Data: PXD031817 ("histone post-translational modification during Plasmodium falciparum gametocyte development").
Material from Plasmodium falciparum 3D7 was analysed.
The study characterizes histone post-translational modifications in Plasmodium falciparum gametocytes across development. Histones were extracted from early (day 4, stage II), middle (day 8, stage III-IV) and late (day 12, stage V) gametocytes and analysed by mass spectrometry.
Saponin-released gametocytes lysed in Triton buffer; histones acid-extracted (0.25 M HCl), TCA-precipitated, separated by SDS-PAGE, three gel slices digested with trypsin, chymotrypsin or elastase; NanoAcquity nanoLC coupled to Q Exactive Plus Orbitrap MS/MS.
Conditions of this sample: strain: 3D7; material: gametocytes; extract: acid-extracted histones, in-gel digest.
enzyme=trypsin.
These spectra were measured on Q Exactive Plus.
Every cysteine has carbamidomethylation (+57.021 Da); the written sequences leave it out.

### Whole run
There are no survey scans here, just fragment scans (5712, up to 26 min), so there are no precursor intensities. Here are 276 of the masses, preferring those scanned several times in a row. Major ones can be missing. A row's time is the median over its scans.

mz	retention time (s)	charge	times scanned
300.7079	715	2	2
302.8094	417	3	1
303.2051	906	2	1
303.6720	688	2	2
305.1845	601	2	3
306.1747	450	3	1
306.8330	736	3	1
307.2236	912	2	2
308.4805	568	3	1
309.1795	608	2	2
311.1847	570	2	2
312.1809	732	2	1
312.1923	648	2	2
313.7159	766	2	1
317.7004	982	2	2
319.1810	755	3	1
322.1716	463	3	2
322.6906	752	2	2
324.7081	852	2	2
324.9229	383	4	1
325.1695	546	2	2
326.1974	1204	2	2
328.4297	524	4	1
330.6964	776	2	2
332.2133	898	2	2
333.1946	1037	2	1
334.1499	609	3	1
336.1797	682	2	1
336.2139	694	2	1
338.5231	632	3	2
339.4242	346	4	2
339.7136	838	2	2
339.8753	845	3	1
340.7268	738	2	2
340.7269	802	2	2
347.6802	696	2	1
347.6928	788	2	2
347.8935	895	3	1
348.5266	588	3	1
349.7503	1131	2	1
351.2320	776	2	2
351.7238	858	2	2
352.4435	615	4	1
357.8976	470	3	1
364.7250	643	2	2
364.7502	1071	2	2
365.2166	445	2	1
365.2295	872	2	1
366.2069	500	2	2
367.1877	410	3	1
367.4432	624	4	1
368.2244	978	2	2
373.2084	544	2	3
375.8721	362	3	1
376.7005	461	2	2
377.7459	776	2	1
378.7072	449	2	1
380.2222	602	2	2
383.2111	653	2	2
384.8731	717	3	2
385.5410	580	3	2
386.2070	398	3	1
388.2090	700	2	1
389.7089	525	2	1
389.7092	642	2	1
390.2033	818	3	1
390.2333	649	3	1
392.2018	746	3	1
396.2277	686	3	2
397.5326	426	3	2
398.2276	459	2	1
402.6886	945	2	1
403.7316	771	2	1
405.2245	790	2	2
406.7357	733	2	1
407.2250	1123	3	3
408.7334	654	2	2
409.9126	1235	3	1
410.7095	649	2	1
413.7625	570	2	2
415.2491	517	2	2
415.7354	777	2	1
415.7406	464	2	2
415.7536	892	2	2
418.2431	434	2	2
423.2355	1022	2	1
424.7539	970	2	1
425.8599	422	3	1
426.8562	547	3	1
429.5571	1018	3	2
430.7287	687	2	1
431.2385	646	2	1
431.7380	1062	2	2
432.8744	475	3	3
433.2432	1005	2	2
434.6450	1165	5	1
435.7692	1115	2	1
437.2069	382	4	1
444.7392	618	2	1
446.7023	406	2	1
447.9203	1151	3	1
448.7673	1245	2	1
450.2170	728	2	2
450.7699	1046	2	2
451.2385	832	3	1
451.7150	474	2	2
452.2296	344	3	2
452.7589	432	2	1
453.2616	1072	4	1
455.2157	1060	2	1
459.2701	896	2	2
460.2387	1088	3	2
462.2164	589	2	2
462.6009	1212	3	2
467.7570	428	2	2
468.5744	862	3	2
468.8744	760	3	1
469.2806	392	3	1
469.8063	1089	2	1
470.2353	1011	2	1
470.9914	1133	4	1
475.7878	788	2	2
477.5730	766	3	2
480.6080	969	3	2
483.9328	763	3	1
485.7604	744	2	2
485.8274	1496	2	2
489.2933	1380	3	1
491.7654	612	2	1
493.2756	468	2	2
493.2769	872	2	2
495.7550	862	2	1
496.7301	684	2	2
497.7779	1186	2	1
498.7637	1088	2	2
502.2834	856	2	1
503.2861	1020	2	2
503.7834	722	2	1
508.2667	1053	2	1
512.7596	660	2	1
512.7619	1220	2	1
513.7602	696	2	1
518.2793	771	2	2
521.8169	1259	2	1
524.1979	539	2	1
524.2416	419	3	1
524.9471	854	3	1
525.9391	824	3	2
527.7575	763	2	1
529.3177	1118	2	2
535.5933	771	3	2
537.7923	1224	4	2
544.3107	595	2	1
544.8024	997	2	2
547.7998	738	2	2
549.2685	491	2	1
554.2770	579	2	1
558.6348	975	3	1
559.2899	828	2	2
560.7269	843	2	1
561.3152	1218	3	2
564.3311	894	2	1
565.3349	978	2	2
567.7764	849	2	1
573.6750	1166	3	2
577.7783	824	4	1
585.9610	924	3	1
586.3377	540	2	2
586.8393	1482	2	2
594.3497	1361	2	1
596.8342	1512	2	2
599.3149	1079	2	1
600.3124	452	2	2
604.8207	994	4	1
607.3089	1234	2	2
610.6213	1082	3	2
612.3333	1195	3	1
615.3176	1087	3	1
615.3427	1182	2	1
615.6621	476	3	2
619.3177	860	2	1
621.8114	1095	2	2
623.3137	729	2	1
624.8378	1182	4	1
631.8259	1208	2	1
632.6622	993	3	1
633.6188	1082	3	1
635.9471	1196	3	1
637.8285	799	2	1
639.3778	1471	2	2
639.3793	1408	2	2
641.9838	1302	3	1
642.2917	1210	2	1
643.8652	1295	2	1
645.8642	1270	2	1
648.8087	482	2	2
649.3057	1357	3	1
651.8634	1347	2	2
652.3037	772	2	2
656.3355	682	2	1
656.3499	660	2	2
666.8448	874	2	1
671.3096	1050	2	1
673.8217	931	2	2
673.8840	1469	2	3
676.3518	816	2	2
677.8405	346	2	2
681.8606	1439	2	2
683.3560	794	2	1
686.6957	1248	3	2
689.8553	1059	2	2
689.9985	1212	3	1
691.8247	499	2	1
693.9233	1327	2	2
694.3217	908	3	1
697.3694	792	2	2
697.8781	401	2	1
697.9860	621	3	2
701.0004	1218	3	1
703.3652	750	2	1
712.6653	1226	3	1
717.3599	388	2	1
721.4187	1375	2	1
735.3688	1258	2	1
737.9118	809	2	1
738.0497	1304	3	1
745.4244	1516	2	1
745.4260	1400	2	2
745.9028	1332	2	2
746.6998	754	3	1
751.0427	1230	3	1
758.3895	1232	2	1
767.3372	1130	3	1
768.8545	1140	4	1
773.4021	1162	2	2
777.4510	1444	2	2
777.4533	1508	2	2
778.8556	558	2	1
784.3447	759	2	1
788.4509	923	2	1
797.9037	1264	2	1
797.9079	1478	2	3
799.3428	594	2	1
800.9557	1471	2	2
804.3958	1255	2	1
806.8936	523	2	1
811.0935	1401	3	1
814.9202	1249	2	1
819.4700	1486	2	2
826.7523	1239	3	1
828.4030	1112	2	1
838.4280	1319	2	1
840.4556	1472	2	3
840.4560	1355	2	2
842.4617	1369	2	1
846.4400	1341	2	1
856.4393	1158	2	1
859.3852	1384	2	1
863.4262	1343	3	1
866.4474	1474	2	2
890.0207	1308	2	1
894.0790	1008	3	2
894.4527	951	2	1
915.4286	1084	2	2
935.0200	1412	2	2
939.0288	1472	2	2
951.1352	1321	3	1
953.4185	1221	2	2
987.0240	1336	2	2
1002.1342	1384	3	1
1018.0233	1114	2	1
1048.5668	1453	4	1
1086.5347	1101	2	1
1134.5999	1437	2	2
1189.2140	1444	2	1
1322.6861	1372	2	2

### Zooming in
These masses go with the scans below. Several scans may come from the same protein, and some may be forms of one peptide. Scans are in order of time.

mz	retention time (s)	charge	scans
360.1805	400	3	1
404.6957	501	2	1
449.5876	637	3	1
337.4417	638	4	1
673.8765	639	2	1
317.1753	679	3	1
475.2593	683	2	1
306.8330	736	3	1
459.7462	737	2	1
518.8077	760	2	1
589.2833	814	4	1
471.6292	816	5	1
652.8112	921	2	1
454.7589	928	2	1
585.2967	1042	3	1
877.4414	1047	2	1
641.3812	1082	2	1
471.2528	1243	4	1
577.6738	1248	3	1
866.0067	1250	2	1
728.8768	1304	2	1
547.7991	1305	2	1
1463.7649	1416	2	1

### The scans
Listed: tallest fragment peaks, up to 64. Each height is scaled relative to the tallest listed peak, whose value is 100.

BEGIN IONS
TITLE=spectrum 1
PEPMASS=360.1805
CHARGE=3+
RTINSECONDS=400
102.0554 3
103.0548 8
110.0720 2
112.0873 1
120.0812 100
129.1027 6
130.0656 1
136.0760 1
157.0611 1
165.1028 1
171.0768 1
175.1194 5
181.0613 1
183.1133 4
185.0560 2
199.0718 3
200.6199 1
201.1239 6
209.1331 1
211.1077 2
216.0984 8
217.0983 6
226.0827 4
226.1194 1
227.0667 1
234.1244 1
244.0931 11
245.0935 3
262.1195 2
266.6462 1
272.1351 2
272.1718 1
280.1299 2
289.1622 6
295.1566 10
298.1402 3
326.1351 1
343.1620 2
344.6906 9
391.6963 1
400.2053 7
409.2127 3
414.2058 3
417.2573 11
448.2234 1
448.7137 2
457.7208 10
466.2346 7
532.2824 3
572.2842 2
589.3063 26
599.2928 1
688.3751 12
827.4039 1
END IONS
Labelled peaks:
E immonium 102.0554
R-NH3 immonium 112.0873
F immonium 120.0812
y1 175.1194
y3-NH3++ 200.6199
y3++ 209.1331
int(NE-CO) 216.0984
int(NE-H2O) 226.0827
a2 234.1244
int(NE) 244.0931
b2-NH3 245.0935
b2 262.1195
y4++ 266.6462
y2-NH3 272.1351
y2 289.1622
y5++ 295.1566
int(NEV) 343.1620
y6++ 344.6906
y7-H2O++ 400.2053
y7++ 409.2127
y3 417.2573
y8-NH3++ 457.7208
y8++ 466.2346
y4 532.2824
y5-NH3 572.2842
y5 589.3063
y6 688.3751
Likeliest peptide: FNEVGDKNR (secure, 99%)
From: Protein disulfide-isomerase (PF3D7_0827900, C0H4Y6)

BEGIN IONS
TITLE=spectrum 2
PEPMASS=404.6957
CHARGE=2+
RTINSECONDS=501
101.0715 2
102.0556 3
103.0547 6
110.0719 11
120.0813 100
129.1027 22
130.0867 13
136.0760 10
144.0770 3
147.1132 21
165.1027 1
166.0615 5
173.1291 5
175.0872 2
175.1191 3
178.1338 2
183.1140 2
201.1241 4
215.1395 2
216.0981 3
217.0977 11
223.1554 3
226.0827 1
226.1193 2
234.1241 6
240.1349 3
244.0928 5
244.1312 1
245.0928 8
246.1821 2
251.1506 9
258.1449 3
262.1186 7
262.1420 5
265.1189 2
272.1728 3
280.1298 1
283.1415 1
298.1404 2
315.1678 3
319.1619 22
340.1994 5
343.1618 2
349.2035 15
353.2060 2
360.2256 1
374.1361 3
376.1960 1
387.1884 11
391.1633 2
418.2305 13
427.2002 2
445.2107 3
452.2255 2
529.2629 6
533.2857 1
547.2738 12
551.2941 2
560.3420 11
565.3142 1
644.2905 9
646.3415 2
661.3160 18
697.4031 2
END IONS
Relative to scan 1, the neutral mass is about 270.14 Da lighter. Recurring here: that scan's b2. Moved by the same mass: scan 1's y3 to 147.1132 (y1 here), y4 to 262.1420 (y2 here), y5 to 319.1619 (y3 here), y6 to 418.2305 (y4 here).
Labelled peaks:
E immonium 102.0556
F immonium 120.0813
y1-H2O 129.1027
y1-NH3 130.0867
y1 147.1132
int(NE-CO) 216.0981
int(NE-H2O) 226.0827
a2 234.1241
int(NE) 244.0928
y2-H2O 244.1312
b2-NH3 245.0928
b2 262.1186
y2 262.1420
y3 319.1619
int(NEV) 343.1618
b3-NH3 374.1361
b3 391.1633
y4 418.2305
y5-H2O 529.2629
y5 547.2738
y6-NH3 644.2905
y6 661.3160
Likeliest peptide: FNEVGDK (secure, 98%)
From: Protein disulfide-isomerase (PF3D7_0827900, C0H4Y6)

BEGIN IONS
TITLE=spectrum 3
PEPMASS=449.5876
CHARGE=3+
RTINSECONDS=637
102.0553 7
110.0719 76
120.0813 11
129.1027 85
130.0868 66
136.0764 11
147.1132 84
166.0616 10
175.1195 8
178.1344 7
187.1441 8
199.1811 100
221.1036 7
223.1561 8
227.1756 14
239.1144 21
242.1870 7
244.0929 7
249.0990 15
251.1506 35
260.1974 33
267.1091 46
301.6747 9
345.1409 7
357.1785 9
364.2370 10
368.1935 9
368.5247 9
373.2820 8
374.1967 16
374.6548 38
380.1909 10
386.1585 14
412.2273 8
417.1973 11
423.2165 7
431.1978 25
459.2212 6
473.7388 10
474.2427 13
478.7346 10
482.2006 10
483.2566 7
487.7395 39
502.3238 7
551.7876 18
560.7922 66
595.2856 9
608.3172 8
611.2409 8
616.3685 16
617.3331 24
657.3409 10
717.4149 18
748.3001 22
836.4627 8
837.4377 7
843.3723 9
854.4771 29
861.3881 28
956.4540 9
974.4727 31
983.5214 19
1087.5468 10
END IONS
Labelled peaks:
E immonium 102.0553
H immonium 110.0719
y1-H2O 129.1027
y1-NH3 130.0868
y1 147.1132
y3++ 187.1441
a2 199.1811
int(HT-H2O) 221.1036
int(LH-CO) 223.1561
b2 227.1756
int(HT) 239.1144
y2-H2O 242.1870
int(NE) 244.0929
int(HE-H2O) 249.0990
int(LH) 251.1506
y2 260.1974
int(HE) 267.1091
int(TNE) 345.1409
int(NEI) 357.1785
b3 364.2370
y3 373.2820
y9+++ 374.1967
int(LHE) 380.1909
b7++ 423.2165
b8-H2O++ 478.7346
int(EHTN) 482.2006
y8-H2O++ 483.2566
b8++ 487.7395
y4 502.3238
y9-H2O++ 551.7876
y9++ 560.7922
y5 616.3685
y10++ 617.3331
y6 717.4149
y7-H2O 836.4627
y7 854.4771
b8-H2O 956.4540
b8 974.4727
y8 983.5214
b9 1087.5468
Likeliest peptide: LLHEHTNEIIK (secure, 99%)
From: NADH:ubiquinone reductase (non-electrogenic) (PF3D7_0915000, Q8I302)

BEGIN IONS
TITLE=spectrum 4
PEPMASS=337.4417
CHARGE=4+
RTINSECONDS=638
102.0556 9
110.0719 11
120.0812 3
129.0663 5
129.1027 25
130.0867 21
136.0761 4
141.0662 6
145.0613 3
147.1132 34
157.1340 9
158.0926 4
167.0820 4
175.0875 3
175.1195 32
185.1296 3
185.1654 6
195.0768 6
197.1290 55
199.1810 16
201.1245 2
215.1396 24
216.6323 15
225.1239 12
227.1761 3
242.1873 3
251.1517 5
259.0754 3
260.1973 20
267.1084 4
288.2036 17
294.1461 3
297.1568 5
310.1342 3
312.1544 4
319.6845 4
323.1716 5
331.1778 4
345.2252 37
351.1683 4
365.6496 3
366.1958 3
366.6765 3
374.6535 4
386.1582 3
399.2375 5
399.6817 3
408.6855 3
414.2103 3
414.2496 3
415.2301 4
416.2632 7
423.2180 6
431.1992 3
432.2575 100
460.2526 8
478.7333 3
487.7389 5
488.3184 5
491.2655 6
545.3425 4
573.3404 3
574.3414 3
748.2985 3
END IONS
The same neutral mass as scan 3, at another charge and at about the same time. Recurring here: scan 3's b2, b7++, b8++, y1 and y2.
Labelled peaks:
E immonium 102.0556
H immonium 110.0719
y1-H2O 129.1027
y1-NH3 130.0867
y1 147.1132
a2 199.1810
b2 227.1761
y2-H2O 242.1873
y2 260.1973
b6++ 366.1958
b7-H2O++ 414.2103
b7++ 423.2180
b8-H2O++ 478.7333
b8++ 487.7389
Likeliest peptide: LLHEHTNEIIK (secure, 99%)
From: NADH:ubiquinone reductase (non-electrogenic) (PF3D7_0915000, Q8I302)

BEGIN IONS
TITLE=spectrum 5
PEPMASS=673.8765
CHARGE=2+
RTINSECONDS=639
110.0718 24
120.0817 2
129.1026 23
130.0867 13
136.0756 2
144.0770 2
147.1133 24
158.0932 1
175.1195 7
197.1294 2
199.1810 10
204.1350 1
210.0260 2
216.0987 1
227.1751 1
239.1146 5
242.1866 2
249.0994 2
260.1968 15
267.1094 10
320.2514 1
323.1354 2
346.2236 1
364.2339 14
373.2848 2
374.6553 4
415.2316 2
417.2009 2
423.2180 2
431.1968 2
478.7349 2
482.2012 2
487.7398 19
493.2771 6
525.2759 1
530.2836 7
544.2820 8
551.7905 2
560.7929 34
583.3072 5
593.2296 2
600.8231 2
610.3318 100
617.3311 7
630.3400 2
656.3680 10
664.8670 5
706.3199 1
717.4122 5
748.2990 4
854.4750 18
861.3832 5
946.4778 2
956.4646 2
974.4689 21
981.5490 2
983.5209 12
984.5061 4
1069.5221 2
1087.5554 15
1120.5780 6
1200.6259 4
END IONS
The same neutral mass as scan 4, in a different charge state and at about the same time. The peaks in common include that scan's b2, b7++, b8++, y1 and y2.
Labelled peaks:
H immonium 110.0718
y1-H2O 129.1026
y1-NH3 130.0867
y1 147.1133
a2 199.1810
int(TN) 216.0987
b2 227.1751
int(HT) 239.1146
y2-H2O 242.1866
int(HE-H2O) 249.0994
y2 260.1968
int(HE) 267.1094
b3-H2O 346.2236
b3 364.2339
y3 373.2848
b7++ 423.2180
b8-H2O++ 478.7349
int(EHTN) 482.2012
b8++ 487.7398
b4 493.2771
b9++ 544.2820
y9-H2O++ 551.7905
y9++ 560.7929
b10++ 600.8231
y10++ 617.3311
b5 630.3400
precursor-H2O++ 664.8670
y6 717.4122
y7 854.4750
a8 946.4778
b8-H2O 956.4646
b8 974.4689
y8 983.5209
b9 1087.5554
y9 1120.5780
b10 1200.6259
Likeliest peptide: LLHEHTNEIIK (secure, 99%)
From: NADH:ubiquinone reductase (non-electrogenic) (PF3D7_0915000, Q8I302)

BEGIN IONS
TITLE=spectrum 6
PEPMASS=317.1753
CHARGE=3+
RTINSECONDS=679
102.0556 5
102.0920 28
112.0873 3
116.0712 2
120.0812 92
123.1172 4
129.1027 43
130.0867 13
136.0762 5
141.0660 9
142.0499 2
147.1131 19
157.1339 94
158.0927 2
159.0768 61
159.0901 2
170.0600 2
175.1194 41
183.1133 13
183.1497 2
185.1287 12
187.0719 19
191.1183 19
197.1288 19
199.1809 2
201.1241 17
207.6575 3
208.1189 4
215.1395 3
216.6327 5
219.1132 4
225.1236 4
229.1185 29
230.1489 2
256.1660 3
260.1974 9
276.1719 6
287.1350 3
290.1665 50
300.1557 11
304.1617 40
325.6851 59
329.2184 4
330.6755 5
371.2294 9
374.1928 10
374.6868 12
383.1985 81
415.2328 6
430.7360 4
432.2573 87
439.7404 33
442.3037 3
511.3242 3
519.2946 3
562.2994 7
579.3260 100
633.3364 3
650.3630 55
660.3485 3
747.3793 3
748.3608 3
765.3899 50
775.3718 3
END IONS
Labelled peaks:
E immonium 102.0556
R-NH3 immonium 112.0873
F immonium 120.0812
a2 157.1339
y1-NH3 158.0927
int(DA-CO) 159.0768
y1 175.1194
b2 185.1287
int(DA) 187.0719
int(AF-CO) 191.1183
int(LD-CO) 201.1241
y3-NH3++ 208.1189
y3++ 216.6327
int(AF) 219.1132
int(LD) 229.1185
int(FK) 276.1719
y2-NH3 287.1350
y4++ 290.1665
b3 300.1557
y2 304.1617
y5++ 325.6851
y6-H2O++ 374.1928
y6-NH3++ 374.6868
y6++ 383.1985
y3-NH3 415.2328
y7-H2O++ 430.7360
y3 432.2573
y7++ 439.7404
y4-NH3 562.2994
y4 579.3260
y5-NH3 633.3364
y5 650.3630
y6-H2O 747.3793
y6-NH3 748.3608
y6 765.3899
Likeliest peptide: ALDAFKER (secure, 99%)
From: 2-Cys peroxiredoxin (tpx1, Q9N699)

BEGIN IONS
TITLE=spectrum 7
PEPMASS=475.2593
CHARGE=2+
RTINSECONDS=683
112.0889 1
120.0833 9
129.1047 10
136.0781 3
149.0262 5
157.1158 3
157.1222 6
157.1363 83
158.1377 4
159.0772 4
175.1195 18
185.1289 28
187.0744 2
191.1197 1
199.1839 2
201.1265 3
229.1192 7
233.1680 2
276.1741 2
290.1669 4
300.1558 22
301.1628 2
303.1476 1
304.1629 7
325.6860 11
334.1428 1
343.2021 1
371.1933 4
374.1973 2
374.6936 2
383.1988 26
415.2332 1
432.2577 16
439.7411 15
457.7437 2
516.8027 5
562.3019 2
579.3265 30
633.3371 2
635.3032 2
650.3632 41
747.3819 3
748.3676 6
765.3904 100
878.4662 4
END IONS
The same neutral mass as scan 6, in a different charge state and at about the same time. Shared peaks include that scan's y3, y4, y4++, y5, y5++, y6, y6++ and y7++.
Labelled peaks:
F immonium 120.0833
a2 157.1363
a2 13C 158.1377
y1 175.1195
b2 185.1289
int(LD) 229.1192
y4++ 290.1669
b3 300.1558
y2 304.1629
y5++ 325.6860
int(DAF) 334.1428
b4 371.1933
y6-H2O++ 374.1973
y6++ 383.1988
y3-NH3 415.2332
y3 432.2577
y7++ 439.7411
y4-NH3 562.3019
y4 579.3265
y5-NH3 633.3371
y5 650.3632
y6-H2O 747.3819
y6-NH3 748.3676
y6 765.3904
Likeliest peptide: ALDAFKER (secure, 99%)
From: 2-Cys peroxiredoxin (tpx1, Q9N699)

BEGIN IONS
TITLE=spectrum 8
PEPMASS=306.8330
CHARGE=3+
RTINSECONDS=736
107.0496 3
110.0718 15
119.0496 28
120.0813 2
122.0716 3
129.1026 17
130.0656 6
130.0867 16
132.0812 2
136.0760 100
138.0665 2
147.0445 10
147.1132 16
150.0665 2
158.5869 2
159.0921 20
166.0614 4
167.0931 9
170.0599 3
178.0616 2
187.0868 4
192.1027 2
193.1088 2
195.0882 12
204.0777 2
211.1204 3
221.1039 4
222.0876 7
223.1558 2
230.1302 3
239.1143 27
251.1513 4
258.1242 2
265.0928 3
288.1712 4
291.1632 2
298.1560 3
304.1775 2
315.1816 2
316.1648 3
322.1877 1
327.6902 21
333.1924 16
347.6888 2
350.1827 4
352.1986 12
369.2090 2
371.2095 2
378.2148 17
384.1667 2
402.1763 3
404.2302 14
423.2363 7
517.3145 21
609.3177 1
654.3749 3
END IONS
Labelled peaks:
H immonium 110.0718
y1-H2O 129.1026
y1-NH3 130.0867
Y immonium 136.0760
y1 147.1132
y2-NH3++ 158.5869
W immonium 159.0921
int(TH-CO) 211.1204
int(TH-H2O) 221.1039
int(HL-CO) 223.1558
int(AW-CO) 230.1302
int(TH) 239.1143
int(HL) 251.1513
int(AW) 258.1242
y2-H2O 315.1816
y2-NH3 316.1648
int(HLA) 322.1877
y5++ 327.6902
y2 333.1924
int(THL) 352.1986
y6-H2O++ 369.2090
int(LAW) 371.2095
y6++ 378.2148
b3-H2O 384.1667
b3 402.1763
y3 404.2302
int(THLA) 423.2363
y4 517.3145
y5 654.3749
Likeliest peptide: YTHLAWK (secure, 99%)
From: 2-Cys peroxiredoxin (tpx1, Q9N699)

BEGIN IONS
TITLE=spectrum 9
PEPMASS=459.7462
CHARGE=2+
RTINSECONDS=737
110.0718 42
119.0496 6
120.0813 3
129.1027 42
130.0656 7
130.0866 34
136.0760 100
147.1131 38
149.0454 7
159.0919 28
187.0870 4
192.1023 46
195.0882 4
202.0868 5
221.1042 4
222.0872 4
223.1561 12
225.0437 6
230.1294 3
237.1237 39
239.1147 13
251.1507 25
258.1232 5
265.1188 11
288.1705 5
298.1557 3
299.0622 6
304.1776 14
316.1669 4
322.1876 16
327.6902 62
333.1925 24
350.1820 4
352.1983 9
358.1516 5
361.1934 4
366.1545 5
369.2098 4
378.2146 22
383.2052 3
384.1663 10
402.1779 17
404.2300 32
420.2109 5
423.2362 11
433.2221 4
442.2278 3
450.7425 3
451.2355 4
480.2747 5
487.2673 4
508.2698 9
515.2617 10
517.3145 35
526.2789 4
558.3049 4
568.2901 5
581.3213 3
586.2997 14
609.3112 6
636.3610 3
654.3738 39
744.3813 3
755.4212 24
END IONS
The same neutral mass as scan 8, in a different charge state and at about the same time. Recurring here: that scan's b3, y1, y2, y3, y4, y5, y5++ and y6++.
Labelled peaks:
H immonium 110.0718
y1-H2O 129.1027
y1-NH3 130.0866
Y immonium 136.0760
y1 147.1131
W immonium 159.0919
int(TH-H2O) 221.1042
int(HL-CO) 223.1561
int(AW-CO) 230.1294
a2 237.1237
int(TH) 239.1147
int(HL) 251.1507
int(AW) 258.1232
b2 265.1188
y2-NH3 316.1669
int(HLA) 322.1876
y5++ 327.6902
y2 333.1925
int(THL) 352.1983
y6-H2O++ 369.2098
y6++ 378.2146
b3-H2O 384.1663
b3 402.1779
y3 404.2300
int(THLA) 423.2362
precursor-H2O++ 450.7425
precursor-NH3++ 451.2355
a4 487.2673
int(HLAW) 508.2698
b4 515.2617
y4 517.3145
a5 558.3049
b5-H2O 568.2901
b5 586.2997
y5 654.3738
y6 755.4212
Likeliest peptide: YTHLAWK (secure, 99%)
From: 2-Cys peroxiredoxin (tpx1, Q9N699)

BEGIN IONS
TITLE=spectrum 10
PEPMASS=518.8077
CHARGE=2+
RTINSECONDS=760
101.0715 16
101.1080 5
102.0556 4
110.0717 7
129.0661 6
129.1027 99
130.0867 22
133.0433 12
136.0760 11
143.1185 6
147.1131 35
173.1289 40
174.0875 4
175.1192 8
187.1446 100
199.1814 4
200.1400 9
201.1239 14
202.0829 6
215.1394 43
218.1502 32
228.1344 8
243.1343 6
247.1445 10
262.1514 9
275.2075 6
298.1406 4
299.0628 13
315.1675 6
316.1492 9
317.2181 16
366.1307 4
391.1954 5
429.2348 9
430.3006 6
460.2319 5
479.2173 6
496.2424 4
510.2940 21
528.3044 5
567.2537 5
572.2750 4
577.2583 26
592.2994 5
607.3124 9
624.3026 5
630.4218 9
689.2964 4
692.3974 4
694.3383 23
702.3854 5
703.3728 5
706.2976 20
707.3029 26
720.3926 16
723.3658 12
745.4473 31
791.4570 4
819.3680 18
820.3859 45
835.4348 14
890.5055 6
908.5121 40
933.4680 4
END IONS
Labelled peaks:
a1 101.1080
y1-H2O 129.1027
y1-NH3 130.0867
Y immonium 136.0760
y1 147.1131
y2-H2O 200.1400
y2-NH3 201.1239
y2 218.1502
int(DSI-H2O) 298.1406
int(DSI) 316.1492
y3 317.2181
int(YDS) 366.1307
int(DSII) 429.2348
y4 430.3006
int(YDSI) 479.2173
precursor-NH3++ 510.2940
b5 607.3124
y6 630.4218
a6 692.3974
b6-H2O 702.3854
b6-NH3 703.3728
b6 720.3926
y7 745.4473
b8 890.5055
y8 908.5121
Likeliest peptide: KYDSIIVAK (secure, 99%)
From: Protein disulfide-isomerase (PF3D7_0827900, C0H4Y6)

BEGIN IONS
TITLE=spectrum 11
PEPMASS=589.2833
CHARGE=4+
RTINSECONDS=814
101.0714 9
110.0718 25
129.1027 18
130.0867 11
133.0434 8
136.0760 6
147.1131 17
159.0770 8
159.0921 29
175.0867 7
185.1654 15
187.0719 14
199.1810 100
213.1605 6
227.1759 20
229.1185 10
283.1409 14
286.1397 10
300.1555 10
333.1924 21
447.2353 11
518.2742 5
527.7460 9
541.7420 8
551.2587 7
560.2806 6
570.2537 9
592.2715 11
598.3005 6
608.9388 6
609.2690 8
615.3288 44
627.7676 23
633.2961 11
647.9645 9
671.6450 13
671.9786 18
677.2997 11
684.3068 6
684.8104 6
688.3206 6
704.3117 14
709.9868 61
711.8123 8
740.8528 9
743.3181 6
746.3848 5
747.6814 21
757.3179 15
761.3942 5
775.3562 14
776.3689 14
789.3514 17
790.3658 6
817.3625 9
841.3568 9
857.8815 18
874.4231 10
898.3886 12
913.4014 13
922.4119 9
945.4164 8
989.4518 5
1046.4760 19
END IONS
Labelled peaks:
Q immonium 101.0714
H immonium 110.0718
y1-H2O 129.1027
y1-NH3 130.0867
C(cam) immonium 133.0434
y1 147.1131
int(DA-CO) 159.0770
W immonium 159.0921
int(DA) 187.0719
a2 199.1810
b2 227.1759
int(ID) 229.1185
int(PAN) 283.1409
int(DAV) 286.1397
int(IDA) 300.1555
y2 333.1924
y3 447.2353
y4 518.2742
y10++ 592.2715
y5-NH3 598.3005
y5 615.3288
y16+++ 647.9645
y17+++ 671.6450
y17+++ 13C 671.9786
y18+++ 709.9868
y12-H2O++ 711.8123
b13++ 740.8528
y19+++ 747.6814
y6 775.3562
y13++ 789.3514
y14++ 857.8815
y7 874.4231
y15-NH3++ 913.4014
y8 989.4518
y9 1046.4760
Likeliest peptide: IIDAVQHHEQHGDVCPANWK (secure, 99%)
From: 2-Cys peroxiredoxin (tpx1, Q9N699)

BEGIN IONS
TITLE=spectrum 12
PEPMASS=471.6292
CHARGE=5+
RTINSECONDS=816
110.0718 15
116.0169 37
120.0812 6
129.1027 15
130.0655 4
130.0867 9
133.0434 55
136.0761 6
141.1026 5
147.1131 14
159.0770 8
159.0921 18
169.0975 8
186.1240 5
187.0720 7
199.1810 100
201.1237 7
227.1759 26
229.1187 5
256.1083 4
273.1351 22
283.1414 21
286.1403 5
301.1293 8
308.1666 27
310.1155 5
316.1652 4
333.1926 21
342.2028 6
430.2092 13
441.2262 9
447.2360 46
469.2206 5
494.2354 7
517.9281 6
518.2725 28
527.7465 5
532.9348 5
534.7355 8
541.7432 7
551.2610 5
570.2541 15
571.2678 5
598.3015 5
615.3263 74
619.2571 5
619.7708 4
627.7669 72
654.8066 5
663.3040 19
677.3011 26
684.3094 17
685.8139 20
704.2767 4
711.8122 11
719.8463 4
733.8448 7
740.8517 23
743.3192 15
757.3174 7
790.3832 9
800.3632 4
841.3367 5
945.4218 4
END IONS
Same neutral mass as scan 11, in a different charge state and at about the same time. Recurring here: that scan's b2, b13++, y1, y2, y3, y4 and y5.
Labelled peaks:
H immonium 110.0718
y1-H2O 129.1027
y1-NH3 130.0867
C(cam) immonium 133.0434
int(PA-CO) 141.1026
y1 147.1131
int(DA-CO) 159.0770
W immonium 159.0921
int(PA) 169.0975
int(DA) 187.0720
a2 199.1810
int(ID-CO) 201.1237
b2 227.1759
int(ID) 229.1187
int(NW-CO) 273.1351
int(PAN) 283.1414
int(DAV) 286.1403
int(NW) 301.1293
y5++ 308.1666
int(HGD) 310.1155
y2-NH3 316.1652
y2 333.1926
b3 342.2028
y3-NH3 430.2092
y3 447.2360
int(PANW) 469.2206
b13+++ 494.2354
y4 518.2725
y5-NH3 598.3015
y5 615.3263
y12-H2O++ 711.8122
b13++ 740.8517
b14++ 790.3832
Likeliest peptide: IIDAVQHHEQHGDVCPANWK (probable, 90%)
From: 2-Cys peroxiredoxin (tpx1, Q9N699)

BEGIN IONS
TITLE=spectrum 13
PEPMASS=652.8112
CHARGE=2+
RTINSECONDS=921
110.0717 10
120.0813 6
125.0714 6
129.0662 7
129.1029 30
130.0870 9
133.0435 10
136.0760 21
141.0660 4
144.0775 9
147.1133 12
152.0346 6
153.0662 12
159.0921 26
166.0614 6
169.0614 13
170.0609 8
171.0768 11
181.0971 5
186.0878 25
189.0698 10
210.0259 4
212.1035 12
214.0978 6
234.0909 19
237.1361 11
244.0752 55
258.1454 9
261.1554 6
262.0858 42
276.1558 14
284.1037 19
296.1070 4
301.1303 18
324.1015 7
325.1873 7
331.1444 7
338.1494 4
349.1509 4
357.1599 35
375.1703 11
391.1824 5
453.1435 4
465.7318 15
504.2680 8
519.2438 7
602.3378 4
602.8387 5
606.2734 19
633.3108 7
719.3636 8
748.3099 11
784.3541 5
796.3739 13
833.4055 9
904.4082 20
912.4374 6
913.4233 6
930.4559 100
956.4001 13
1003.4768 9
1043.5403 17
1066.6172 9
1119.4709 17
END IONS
Labelled peaks:
y1-H2O 129.1029
y1-NH3 130.0870
a1 133.0435
y1 147.1133
int(PN) 212.1035
a2 234.0909
b2-H2O 244.0752
y2-H2O 258.1454
b2 262.0858
y2 276.1558
int(LPN) 325.1873
b3-H2O 357.1599
b3 375.1703
y8++ 465.7318
y4 519.2438
y5 606.2734
y6 719.3636
y7 833.4055
y8-H2O 912.4374
y8-NH3 913.4233
y8 930.4559
y9 1043.5403
Likeliest peptide: CTLPNISNEEK (secure, 99%)
From: NADH:ubiquinone reductase (non-electrogenic) (PF3D7_0915000, Q8I302)

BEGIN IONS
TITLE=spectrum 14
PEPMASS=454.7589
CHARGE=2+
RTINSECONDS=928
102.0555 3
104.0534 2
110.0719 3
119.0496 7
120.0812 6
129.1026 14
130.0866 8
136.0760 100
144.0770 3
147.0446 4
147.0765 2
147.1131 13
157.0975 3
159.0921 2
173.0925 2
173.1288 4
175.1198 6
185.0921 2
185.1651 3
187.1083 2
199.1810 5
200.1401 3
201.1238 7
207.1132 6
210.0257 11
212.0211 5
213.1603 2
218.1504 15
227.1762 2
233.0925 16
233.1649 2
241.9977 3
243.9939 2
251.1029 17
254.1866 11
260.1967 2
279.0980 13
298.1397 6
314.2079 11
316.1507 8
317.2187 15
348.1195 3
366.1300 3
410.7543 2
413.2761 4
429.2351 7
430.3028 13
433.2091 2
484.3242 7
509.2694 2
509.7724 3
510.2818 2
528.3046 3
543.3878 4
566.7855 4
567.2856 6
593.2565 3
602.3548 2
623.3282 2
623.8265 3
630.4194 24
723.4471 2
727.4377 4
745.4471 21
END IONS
Compared with scan 10, this peptide measures about 128.10 Da lighter. The peaks in common include scan 10's y1, y2, y3, y4, y6 and y7.
Labelled peaks:
y1-H2O 129.1026
y1-NH3 130.0866
Y immonium 136.0760
y1 147.1131
int(IV-CO) 185.1651
int(II-CO) 199.1810
y2-H2O 200.1401
y2-NH3 201.1238
int(IV) 213.1603
y2 218.1504
int(II) 227.1762
a2 251.1029
b2 279.0980
int(DSI-H2O) 298.1397
int(SII) 314.2079
int(DSI) 316.1507
y3 317.2187
b3-H2O 348.1195
b3 366.1300
y4-NH3 413.2761
int(DSII) 429.2351
y4 430.3028
y5 543.3878
y6 630.4194
y7-H2O 727.4377
y7 745.4471
Likeliest peptide: YDSIIVAK (secure, 99%)
From: Protein disulfide-isomerase (PF3D7_0827900, C0H4Y6)

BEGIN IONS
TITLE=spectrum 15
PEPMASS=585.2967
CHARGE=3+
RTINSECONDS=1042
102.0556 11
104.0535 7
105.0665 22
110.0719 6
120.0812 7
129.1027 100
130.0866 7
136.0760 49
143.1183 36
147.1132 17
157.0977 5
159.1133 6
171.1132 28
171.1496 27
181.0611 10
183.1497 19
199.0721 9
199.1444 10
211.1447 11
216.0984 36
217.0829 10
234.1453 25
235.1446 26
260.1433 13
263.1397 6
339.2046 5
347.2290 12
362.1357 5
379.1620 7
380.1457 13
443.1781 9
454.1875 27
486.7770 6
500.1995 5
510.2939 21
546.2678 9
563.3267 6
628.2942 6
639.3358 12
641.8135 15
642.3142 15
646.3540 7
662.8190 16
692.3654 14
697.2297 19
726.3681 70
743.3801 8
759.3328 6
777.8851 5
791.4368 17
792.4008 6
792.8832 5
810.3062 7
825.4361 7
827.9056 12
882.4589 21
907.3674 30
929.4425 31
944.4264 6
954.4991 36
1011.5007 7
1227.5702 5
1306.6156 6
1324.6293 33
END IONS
Labelled peaks:
E immonium 102.0556
M immonium 104.0535
y1-H2O 129.1027
y1-NH3 130.0866
Y immonium 136.0760
a2 143.1183
y1 147.1132
int(GV) 157.0977
b2 171.1132
int(SE-H2O) 199.0721
int(SE) 217.0829
y2 234.1453
int(MK) 260.1433
y3 347.2290
int(SEY-H2O) 362.1357
int(SEY) 380.1457
int(PSEE) 443.1781
int(PSEEG) 500.1995
y4 510.2939
y5 639.3358
y12++ 662.8190
y6 726.3681
b7 743.3801
y7 825.4361
y15++ 827.9056
y8 882.4589
b9 929.4425
y9 1011.5007
y11 1227.5702
y12-H2O 1306.6156
y12 1324.6293
Likeliest peptide: VAMKPSEEGVSEYLSK (secure, 99%)
From: 2-Cys peroxiredoxin (tpx1, Q9N699)

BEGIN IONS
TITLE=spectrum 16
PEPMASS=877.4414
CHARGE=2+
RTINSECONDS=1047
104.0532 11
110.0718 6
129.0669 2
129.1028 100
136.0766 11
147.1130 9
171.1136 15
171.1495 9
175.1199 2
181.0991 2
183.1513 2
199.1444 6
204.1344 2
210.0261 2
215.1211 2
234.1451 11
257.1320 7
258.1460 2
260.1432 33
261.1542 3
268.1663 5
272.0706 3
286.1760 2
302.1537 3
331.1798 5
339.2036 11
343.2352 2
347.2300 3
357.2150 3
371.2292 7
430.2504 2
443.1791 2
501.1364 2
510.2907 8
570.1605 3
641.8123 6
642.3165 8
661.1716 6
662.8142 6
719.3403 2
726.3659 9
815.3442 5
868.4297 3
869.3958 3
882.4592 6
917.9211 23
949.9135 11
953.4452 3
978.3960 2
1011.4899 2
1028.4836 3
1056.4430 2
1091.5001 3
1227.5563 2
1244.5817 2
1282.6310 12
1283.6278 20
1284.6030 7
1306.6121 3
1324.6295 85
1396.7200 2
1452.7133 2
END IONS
Same neutral mass as scan 15, in a different charge state and at about the same time. The peaks in common include scan 15's y3, y4, y6, y8, y9, y11, y12 and y12++.
Labelled peaks:
M immonium 104.0532
y1-H2O 129.1028
Y immonium 136.0766
y1 147.1130
b2 171.1136
y2 234.1451
b3 302.1537
int(AMK) 331.1798
y3 347.2300
b4 430.2504
int(PSEE) 443.1791
y4 510.2907
y12++ 662.8142
y6 726.3659
precursor-H2O++ 868.4297
y8 882.4592
y9 1011.4899
y11 1227.5563
b12 1244.5817
y12-H2O 1306.6121
y12 1324.6295
y13 1452.7133
Likeliest peptide: VAMKPSEEGVSEYLSK (secure, 99%)
From: 2-Cys peroxiredoxin (tpx1, Q9N699)

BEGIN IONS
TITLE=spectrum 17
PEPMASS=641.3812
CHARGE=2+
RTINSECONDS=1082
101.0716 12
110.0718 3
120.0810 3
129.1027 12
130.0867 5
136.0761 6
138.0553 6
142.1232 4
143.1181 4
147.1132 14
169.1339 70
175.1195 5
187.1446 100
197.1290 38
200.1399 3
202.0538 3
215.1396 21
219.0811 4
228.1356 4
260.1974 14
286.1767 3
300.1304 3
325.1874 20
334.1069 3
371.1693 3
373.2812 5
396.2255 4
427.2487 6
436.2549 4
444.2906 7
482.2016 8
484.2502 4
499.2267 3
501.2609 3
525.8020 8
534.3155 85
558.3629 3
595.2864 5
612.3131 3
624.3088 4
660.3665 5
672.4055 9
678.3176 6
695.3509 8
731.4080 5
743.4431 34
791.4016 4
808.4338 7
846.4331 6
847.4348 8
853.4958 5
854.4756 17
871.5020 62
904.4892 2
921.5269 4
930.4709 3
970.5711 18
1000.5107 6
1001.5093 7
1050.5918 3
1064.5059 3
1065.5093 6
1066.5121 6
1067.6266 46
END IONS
Labelled peaks:
Q immonium 101.0716
y1-H2O 129.1027
y1-NH3 130.0867
y1 147.1132
a2 187.1446
b2-H2O 197.1290
int(VQ-CO) 200.1399
b2 215.1396
int(VQ) 228.1356
y2 260.1974
int(ANN) 300.1304
int(PVQ) 325.1874
int(ANNA) 371.1693
y3 373.2812
int(PVQA) 396.2255
y8++ 436.2549
y10-NH3++ 525.8020
y10++ 534.3155
y5 558.3629
int(PVQANN) 624.3088
y6 672.4055
y7 743.4431
y8-NH3 854.4756
y8 871.5020
y9 970.5711
y10-NH3 1050.5918
y10 1067.6266
Likeliest peptide: TIPVQANNAILK (secure, 99%)
From: NADH:ubiquinone reductase (non-electrogenic) (PF3D7_0915000, Q8I302)

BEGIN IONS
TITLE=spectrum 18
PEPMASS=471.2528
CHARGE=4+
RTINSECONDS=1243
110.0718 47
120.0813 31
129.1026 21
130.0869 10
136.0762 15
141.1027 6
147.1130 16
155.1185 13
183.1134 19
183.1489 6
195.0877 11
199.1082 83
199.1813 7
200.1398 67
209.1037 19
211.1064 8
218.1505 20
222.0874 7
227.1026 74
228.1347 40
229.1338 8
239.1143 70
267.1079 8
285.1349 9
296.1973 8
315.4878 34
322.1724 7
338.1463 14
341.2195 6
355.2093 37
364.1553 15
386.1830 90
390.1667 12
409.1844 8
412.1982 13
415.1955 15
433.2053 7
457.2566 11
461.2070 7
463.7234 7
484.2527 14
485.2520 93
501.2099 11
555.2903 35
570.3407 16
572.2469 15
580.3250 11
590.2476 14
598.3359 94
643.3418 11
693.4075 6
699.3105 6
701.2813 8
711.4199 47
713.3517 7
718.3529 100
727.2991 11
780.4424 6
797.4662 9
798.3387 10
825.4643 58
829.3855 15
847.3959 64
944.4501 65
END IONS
Labelled peaks:
H immonium 110.0718
F immonium 120.0813
y1-H2O 129.1026
y1-NH3 130.0869
Y immonium 136.0762
y1 147.1130
int(PE-CO) 199.1082
y2-H2O 200.1398
int(HA) 209.1037
y2 218.1505
int(PE) 227.1026
int(LN) 228.1347
b2 239.1143
int(EH) 267.1079
int(HF) 285.1349
y8+++ 315.4878
int(AEH) 338.1463
int(LLN) 341.2195
y3 355.2093
b3 386.1830
int(PEY) 390.1667
int(AEHA) 409.1844
y7-H2O++ 415.1955
a4 457.2566
int(PEYA) 461.2070
y8-H2O++ 463.7234
y4 484.2527
b4 485.2520
int(YAEH) 501.2099
y5 555.2903
a5 570.3407
b5-H2O 580.3250
int(PEYAE) 590.2476
b5 598.3359
b6-H2O 693.4075
b6 711.4199
y6 718.3529
a7 797.4662
b7 825.4643
y7-H2O 829.3855
y7 847.3959
y8 944.4501
Likeliest peptide: THFVLLNIPEYAEHAK (secure, 99%)
From: Protein disulfide-isomerase (PF3D7_0827900, C0H4Y6)

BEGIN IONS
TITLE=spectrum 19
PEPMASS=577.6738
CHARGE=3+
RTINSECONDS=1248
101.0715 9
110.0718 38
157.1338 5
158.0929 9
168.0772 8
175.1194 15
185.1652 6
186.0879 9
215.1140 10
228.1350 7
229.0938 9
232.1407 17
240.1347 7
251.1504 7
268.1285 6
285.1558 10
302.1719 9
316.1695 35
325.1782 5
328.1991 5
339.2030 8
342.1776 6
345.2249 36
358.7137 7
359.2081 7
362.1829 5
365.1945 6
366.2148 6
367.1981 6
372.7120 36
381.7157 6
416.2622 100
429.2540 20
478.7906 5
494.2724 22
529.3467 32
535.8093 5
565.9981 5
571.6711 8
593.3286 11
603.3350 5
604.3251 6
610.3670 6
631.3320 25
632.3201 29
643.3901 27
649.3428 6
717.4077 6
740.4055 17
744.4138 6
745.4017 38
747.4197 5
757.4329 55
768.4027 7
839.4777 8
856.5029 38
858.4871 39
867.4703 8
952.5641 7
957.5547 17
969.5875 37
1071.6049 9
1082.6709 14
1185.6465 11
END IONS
Labelled peaks:
a1 101.0715
H immonium 110.0718
a2 158.0929
b2-H2O 168.0772
y1 175.1194
b2 186.0879
y2-NH3 215.1140
int(VQ) 228.1350
int(NN) 229.0938
y2 232.1407
int(HL) 251.1504
b3-NH3 268.1285
b3 285.1558
b6-H2O++ 316.1695
b6++ 325.1782
y3-NH3 328.1991
int(NNL) 342.1776
y3 345.2249
int(VQH) 365.1945
b4-H2O 366.2148
b4-NH3 367.1981
b7-H2O++ 372.7120
b7++ 381.7157
y4 416.2622
b8-H2O++ 429.2540
b9-H2O++ 478.7906
b5-H2O 494.2724
y5 529.3467
b10-H2O++ 535.8093
precursor-H2O+++ 571.6711
b11-NH3++ 593.3286
y11++ 610.3670
b6-H2O 631.3320
b6-NH3 632.3201
y6 643.3901
b6 649.3428
y7-NH3 740.4055
b7-H2O 744.4138
b7-NH3 745.4017
y7 757.4329
y8-NH3 839.4777
y8 856.5029
b8-NH3 858.4871
y9-NH3 952.5641
b9-NH3 957.5547
y9 969.5875
b10-NH3 1071.6049
y10 1082.6709
b11-NH3 1185.6465
Likeliest peptide: QGVVQHLLVNNLAIGR (secure, 99%)
From: 2-Cys peroxiredoxin (tpx1, Q9N699)

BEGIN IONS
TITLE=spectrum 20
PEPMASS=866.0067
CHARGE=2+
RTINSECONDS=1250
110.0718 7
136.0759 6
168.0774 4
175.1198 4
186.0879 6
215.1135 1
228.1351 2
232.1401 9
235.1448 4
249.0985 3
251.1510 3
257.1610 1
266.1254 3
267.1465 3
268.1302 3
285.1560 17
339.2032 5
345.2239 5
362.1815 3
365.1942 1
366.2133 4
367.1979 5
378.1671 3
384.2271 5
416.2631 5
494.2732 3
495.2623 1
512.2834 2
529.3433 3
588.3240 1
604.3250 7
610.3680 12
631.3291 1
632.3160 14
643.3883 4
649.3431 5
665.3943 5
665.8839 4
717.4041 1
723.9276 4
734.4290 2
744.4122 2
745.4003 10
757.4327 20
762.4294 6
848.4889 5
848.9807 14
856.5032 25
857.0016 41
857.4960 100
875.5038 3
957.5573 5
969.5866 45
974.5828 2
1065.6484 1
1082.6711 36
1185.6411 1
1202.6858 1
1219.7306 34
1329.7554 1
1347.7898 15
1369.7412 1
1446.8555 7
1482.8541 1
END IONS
Same neutral mass as scan 19, in a different charge state and at about the same time. The peaks in common include that scan's y4, y5, y6, y7, y8, y9, y10 and y11++.
Labelled peaks:
H immonium 110.0718
b2-H2O 168.0774
y1 175.1198
b2 186.0879
y2-NH3 215.1135
int(VQ) 228.1351
y2 232.1401
int(HL) 251.1510
a3 257.1610
int(QH) 266.1254
b3-H2O 267.1465
b3-NH3 268.1302
b3 285.1560
y3 345.2239
int(VQH) 365.1942
b4-H2O 366.2133
b4-NH3 367.1979
b4 384.2271
y4 416.2631
b5-H2O 494.2732
b5-NH3 495.2623
b5 512.2834
y5 529.3433
y11++ 610.3680
b6-H2O 631.3291
b6-NH3 632.3160
y6 643.3883
b6 649.3431
y12-NH3++ 665.8839
y13++ 723.9276
a7 734.4290
b7-H2O 744.4122
b7-NH3 745.4003
y7 757.4327
b7 762.4294
y8 856.5032
precursor-H2O++ 857.0016
precursor-NH3++ 857.4960
b8 875.5038
b9-NH3 957.5573
y9 969.5866
b9 974.5828
y10-NH3 1065.6484
y10 1082.6711
b11-NH3 1185.6411
y11 1219.7306
y12 1347.7898
y13 1446.8555
b14-NH3 1482.8541
Likeliest peptide: QGVVQHLLVNNLAIGR (secure, 99%)
From: 2-Cys peroxiredoxin (tpx1, Q9N699)

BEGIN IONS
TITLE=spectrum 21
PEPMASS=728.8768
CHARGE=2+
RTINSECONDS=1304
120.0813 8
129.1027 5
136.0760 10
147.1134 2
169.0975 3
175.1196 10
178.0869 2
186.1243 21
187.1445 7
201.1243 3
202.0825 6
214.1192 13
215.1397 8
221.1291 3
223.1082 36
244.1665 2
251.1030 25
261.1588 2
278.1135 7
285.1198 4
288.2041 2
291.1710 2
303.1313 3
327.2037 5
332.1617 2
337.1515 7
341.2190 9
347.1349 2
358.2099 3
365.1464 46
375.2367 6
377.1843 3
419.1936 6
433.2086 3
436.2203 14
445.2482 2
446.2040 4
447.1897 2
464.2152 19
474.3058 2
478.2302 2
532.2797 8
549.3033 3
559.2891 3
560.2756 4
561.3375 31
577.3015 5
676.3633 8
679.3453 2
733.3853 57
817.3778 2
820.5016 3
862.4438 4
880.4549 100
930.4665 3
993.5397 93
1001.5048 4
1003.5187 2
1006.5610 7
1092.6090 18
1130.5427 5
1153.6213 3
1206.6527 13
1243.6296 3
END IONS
Labelled peaks:
F immonium 120.0813
Y immonium 136.0760
y1 175.1196
int(NV-CO) 186.1243
int(SL) 201.1243
int(NV) 214.1192
a2 223.1082
b2 251.1030
int(LF) 261.1588
int(YN) 278.1135
y2 288.2041
int(NVL) 327.2037
a3 337.1515
b3-H2O 347.1349
y3-NH3 358.2099
b3 365.1464
y3 375.2367
int(YNV) 377.1843
int(LFGD) 433.2086
a4 436.2203
b4-H2O 446.2040
b4-NH3 447.1897
b4 464.2152
y4 474.3058
a5 549.3033
b5-H2O 559.2891
b5-NH3 560.2756
y5 561.3375
b5 577.3015
y6 676.3633
y7 733.3853
y8-H2O 862.4438
y8 880.4549
y9 993.5397
y10 1092.6090
y11 1206.6527
Likeliest peptide: SYNVLFGDSVSLR (secure, 99%)
From: 2-Cys peroxiredoxin (tpx1, Q9N699)

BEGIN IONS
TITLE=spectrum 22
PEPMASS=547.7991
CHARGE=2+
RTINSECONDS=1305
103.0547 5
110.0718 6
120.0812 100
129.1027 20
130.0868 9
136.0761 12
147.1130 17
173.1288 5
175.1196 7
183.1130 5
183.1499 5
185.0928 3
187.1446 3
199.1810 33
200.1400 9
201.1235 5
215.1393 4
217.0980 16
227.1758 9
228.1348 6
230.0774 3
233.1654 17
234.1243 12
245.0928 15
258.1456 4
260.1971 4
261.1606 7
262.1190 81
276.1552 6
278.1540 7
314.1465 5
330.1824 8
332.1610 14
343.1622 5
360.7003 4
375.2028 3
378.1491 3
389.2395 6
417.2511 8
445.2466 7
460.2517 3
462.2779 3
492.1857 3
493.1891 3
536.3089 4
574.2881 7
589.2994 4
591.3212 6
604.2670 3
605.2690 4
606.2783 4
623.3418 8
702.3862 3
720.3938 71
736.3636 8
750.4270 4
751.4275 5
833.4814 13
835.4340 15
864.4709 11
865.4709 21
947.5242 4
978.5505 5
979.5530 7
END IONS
Labelled peaks:
F immonium 120.0812
y1-H2O 129.1027
y1-NH3 130.0868
y1 147.1130
int(PS) 185.0928
int(NI-CO) 200.1400
int(NI) 228.1348
int(FI-CO) 233.1654
a2 234.1243
b2-NH3 245.0928
y2-H2O 258.1456
int(FI) 261.1606
b2 262.1190
y2 276.1552
int(PSF) 332.1610
y6++ 360.7003
b3 375.2028
y3 389.2395
int(IPSF) 445.2466
y4 536.3089
int(PSFIE) 574.2881
y5 623.3418
y6-H2O 702.3862
y6 720.3938
y7 833.4814
y8 947.5242
Likeliest peptide: FNIPSFIEK (secure, 99%)
From: NADH:ubiquinone reductase (non-electrogenic) (PF3D7_0915000, Q8I302)

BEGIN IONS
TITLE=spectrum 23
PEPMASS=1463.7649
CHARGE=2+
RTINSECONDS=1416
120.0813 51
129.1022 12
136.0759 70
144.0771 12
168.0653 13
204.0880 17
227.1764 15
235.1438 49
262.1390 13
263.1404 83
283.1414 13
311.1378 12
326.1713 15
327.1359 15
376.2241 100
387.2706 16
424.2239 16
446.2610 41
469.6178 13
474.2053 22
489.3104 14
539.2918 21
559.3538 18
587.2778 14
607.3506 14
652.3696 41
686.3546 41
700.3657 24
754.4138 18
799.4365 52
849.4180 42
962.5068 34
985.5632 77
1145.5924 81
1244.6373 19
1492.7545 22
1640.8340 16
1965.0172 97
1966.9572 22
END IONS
Labelled peaks:
F immonium 120.0813
y1-H2O 129.1022
Y immonium 136.0759
int(LL) 227.1764
a2 235.1438
y2 262.1390
b2 263.1404
int(YF) 311.1378
int(PLD) 326.1713
b3 376.2241
int(LYF) 424.2239
y4 446.2610
int(YFY) 474.2053
b4 489.3104
y5 559.3538
b5 652.3696
b6 799.4365
b7 962.5068
y9 985.5632
y10 1145.5924
y11 1244.6373
y13 1492.7545
y17 1965.0172
Likeliest peptide: YVLLYFYPLDFTFVCPSEIIALDK (probable, 90%)
From: 2-Cys peroxiredoxin (tpx1, Q9N699)

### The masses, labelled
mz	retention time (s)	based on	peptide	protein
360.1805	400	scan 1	FNEVGDKNR	Protein disulfide-isomerase (C0H4Y6)
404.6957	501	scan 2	FNEVGDK	Protein disulfide-isomerase (C0H4Y6)
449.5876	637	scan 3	LLHEHTNEIIK	NADH:ubiquinone reductase (non-electrogenic) (Q8I302)
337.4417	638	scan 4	LLHEHTNEIIK	NADH:ubiquinone reductase (non-electrogenic) (Q8I302)
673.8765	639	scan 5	LLHEHTNEIIK	NADH:ubiquinone reductase (non-electrogenic) (Q8I302)
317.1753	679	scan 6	ALDAFKER	tpx1
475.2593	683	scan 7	ALDAFKER	tpx1
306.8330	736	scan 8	YTHLAWK	tpx1
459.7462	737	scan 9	YTHLAWK	tpx1
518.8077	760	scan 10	KYDSIIVAK	Protein disulfide-isomerase (C0H4Y6)
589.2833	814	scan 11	IIDAVQHHEQHGDVCPANWK	tpx1
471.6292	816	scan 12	IIDAVQHHEQHGDVCPANWK	tpx1
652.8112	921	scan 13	CTLPNISNEEK	NADH:ubiquinone reductase (non-electrogenic) (Q8I302)
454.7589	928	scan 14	YDSIIVAK	Protein disulfide-isomerase (C0H4Y6)
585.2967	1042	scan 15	VAMKPSEEGVSEYLSK	tpx1
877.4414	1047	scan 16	VAMKPSEEGVSEYLSK	tpx1
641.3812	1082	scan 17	TIPVQANNAILK	NADH:ubiquinone reductase (non-electrogenic) (Q8I302)
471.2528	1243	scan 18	THFVLLNIPEYAEHAK	Protein disulfide-isomerase (C0H4Y6)
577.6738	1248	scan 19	QGVVQHLLVNNLAIGR	tpx1
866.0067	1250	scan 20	QGVVQHLLVNNLAIGR	tpx1
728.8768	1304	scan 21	SYNVLFGDSVSLR	tpx1
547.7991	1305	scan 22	FNIPSFIEK	NADH:ubiquinone reductase (non-electrogenic) (Q8I302)
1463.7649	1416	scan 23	YVLLYFYPLDFTFVCPSEIIALDK	tpx1

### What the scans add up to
- Scans 1, 2, 10, 14 and 18: 5 peptides of Protein disulfide-isomerase (PF3D7_0827900, C0H4Y6). These scans cover residues 176-184, 276-291 and 403-411 of its 483 residues.
- Scans 3, 4, 5, 13, 17 and 22: 4 peptides of NADH:ubiquinone reductase (non-electrogenic) (PF3D7_0915000, Q8I302). These scans cover residues 187-197, 323-334, 362-372 and 460-468 of its 533 residues.
- Scans 6, 7, 8, 9, 11, 12, 15, 16, 19, 20, 21 and 23: 7 peptides of 2-Cys peroxiredoxin (tpx1, Q9N699). These scans cover residues 36-67, 80-86, 113-125, 133-148, 156-175 and 179-194 of its 195 residues.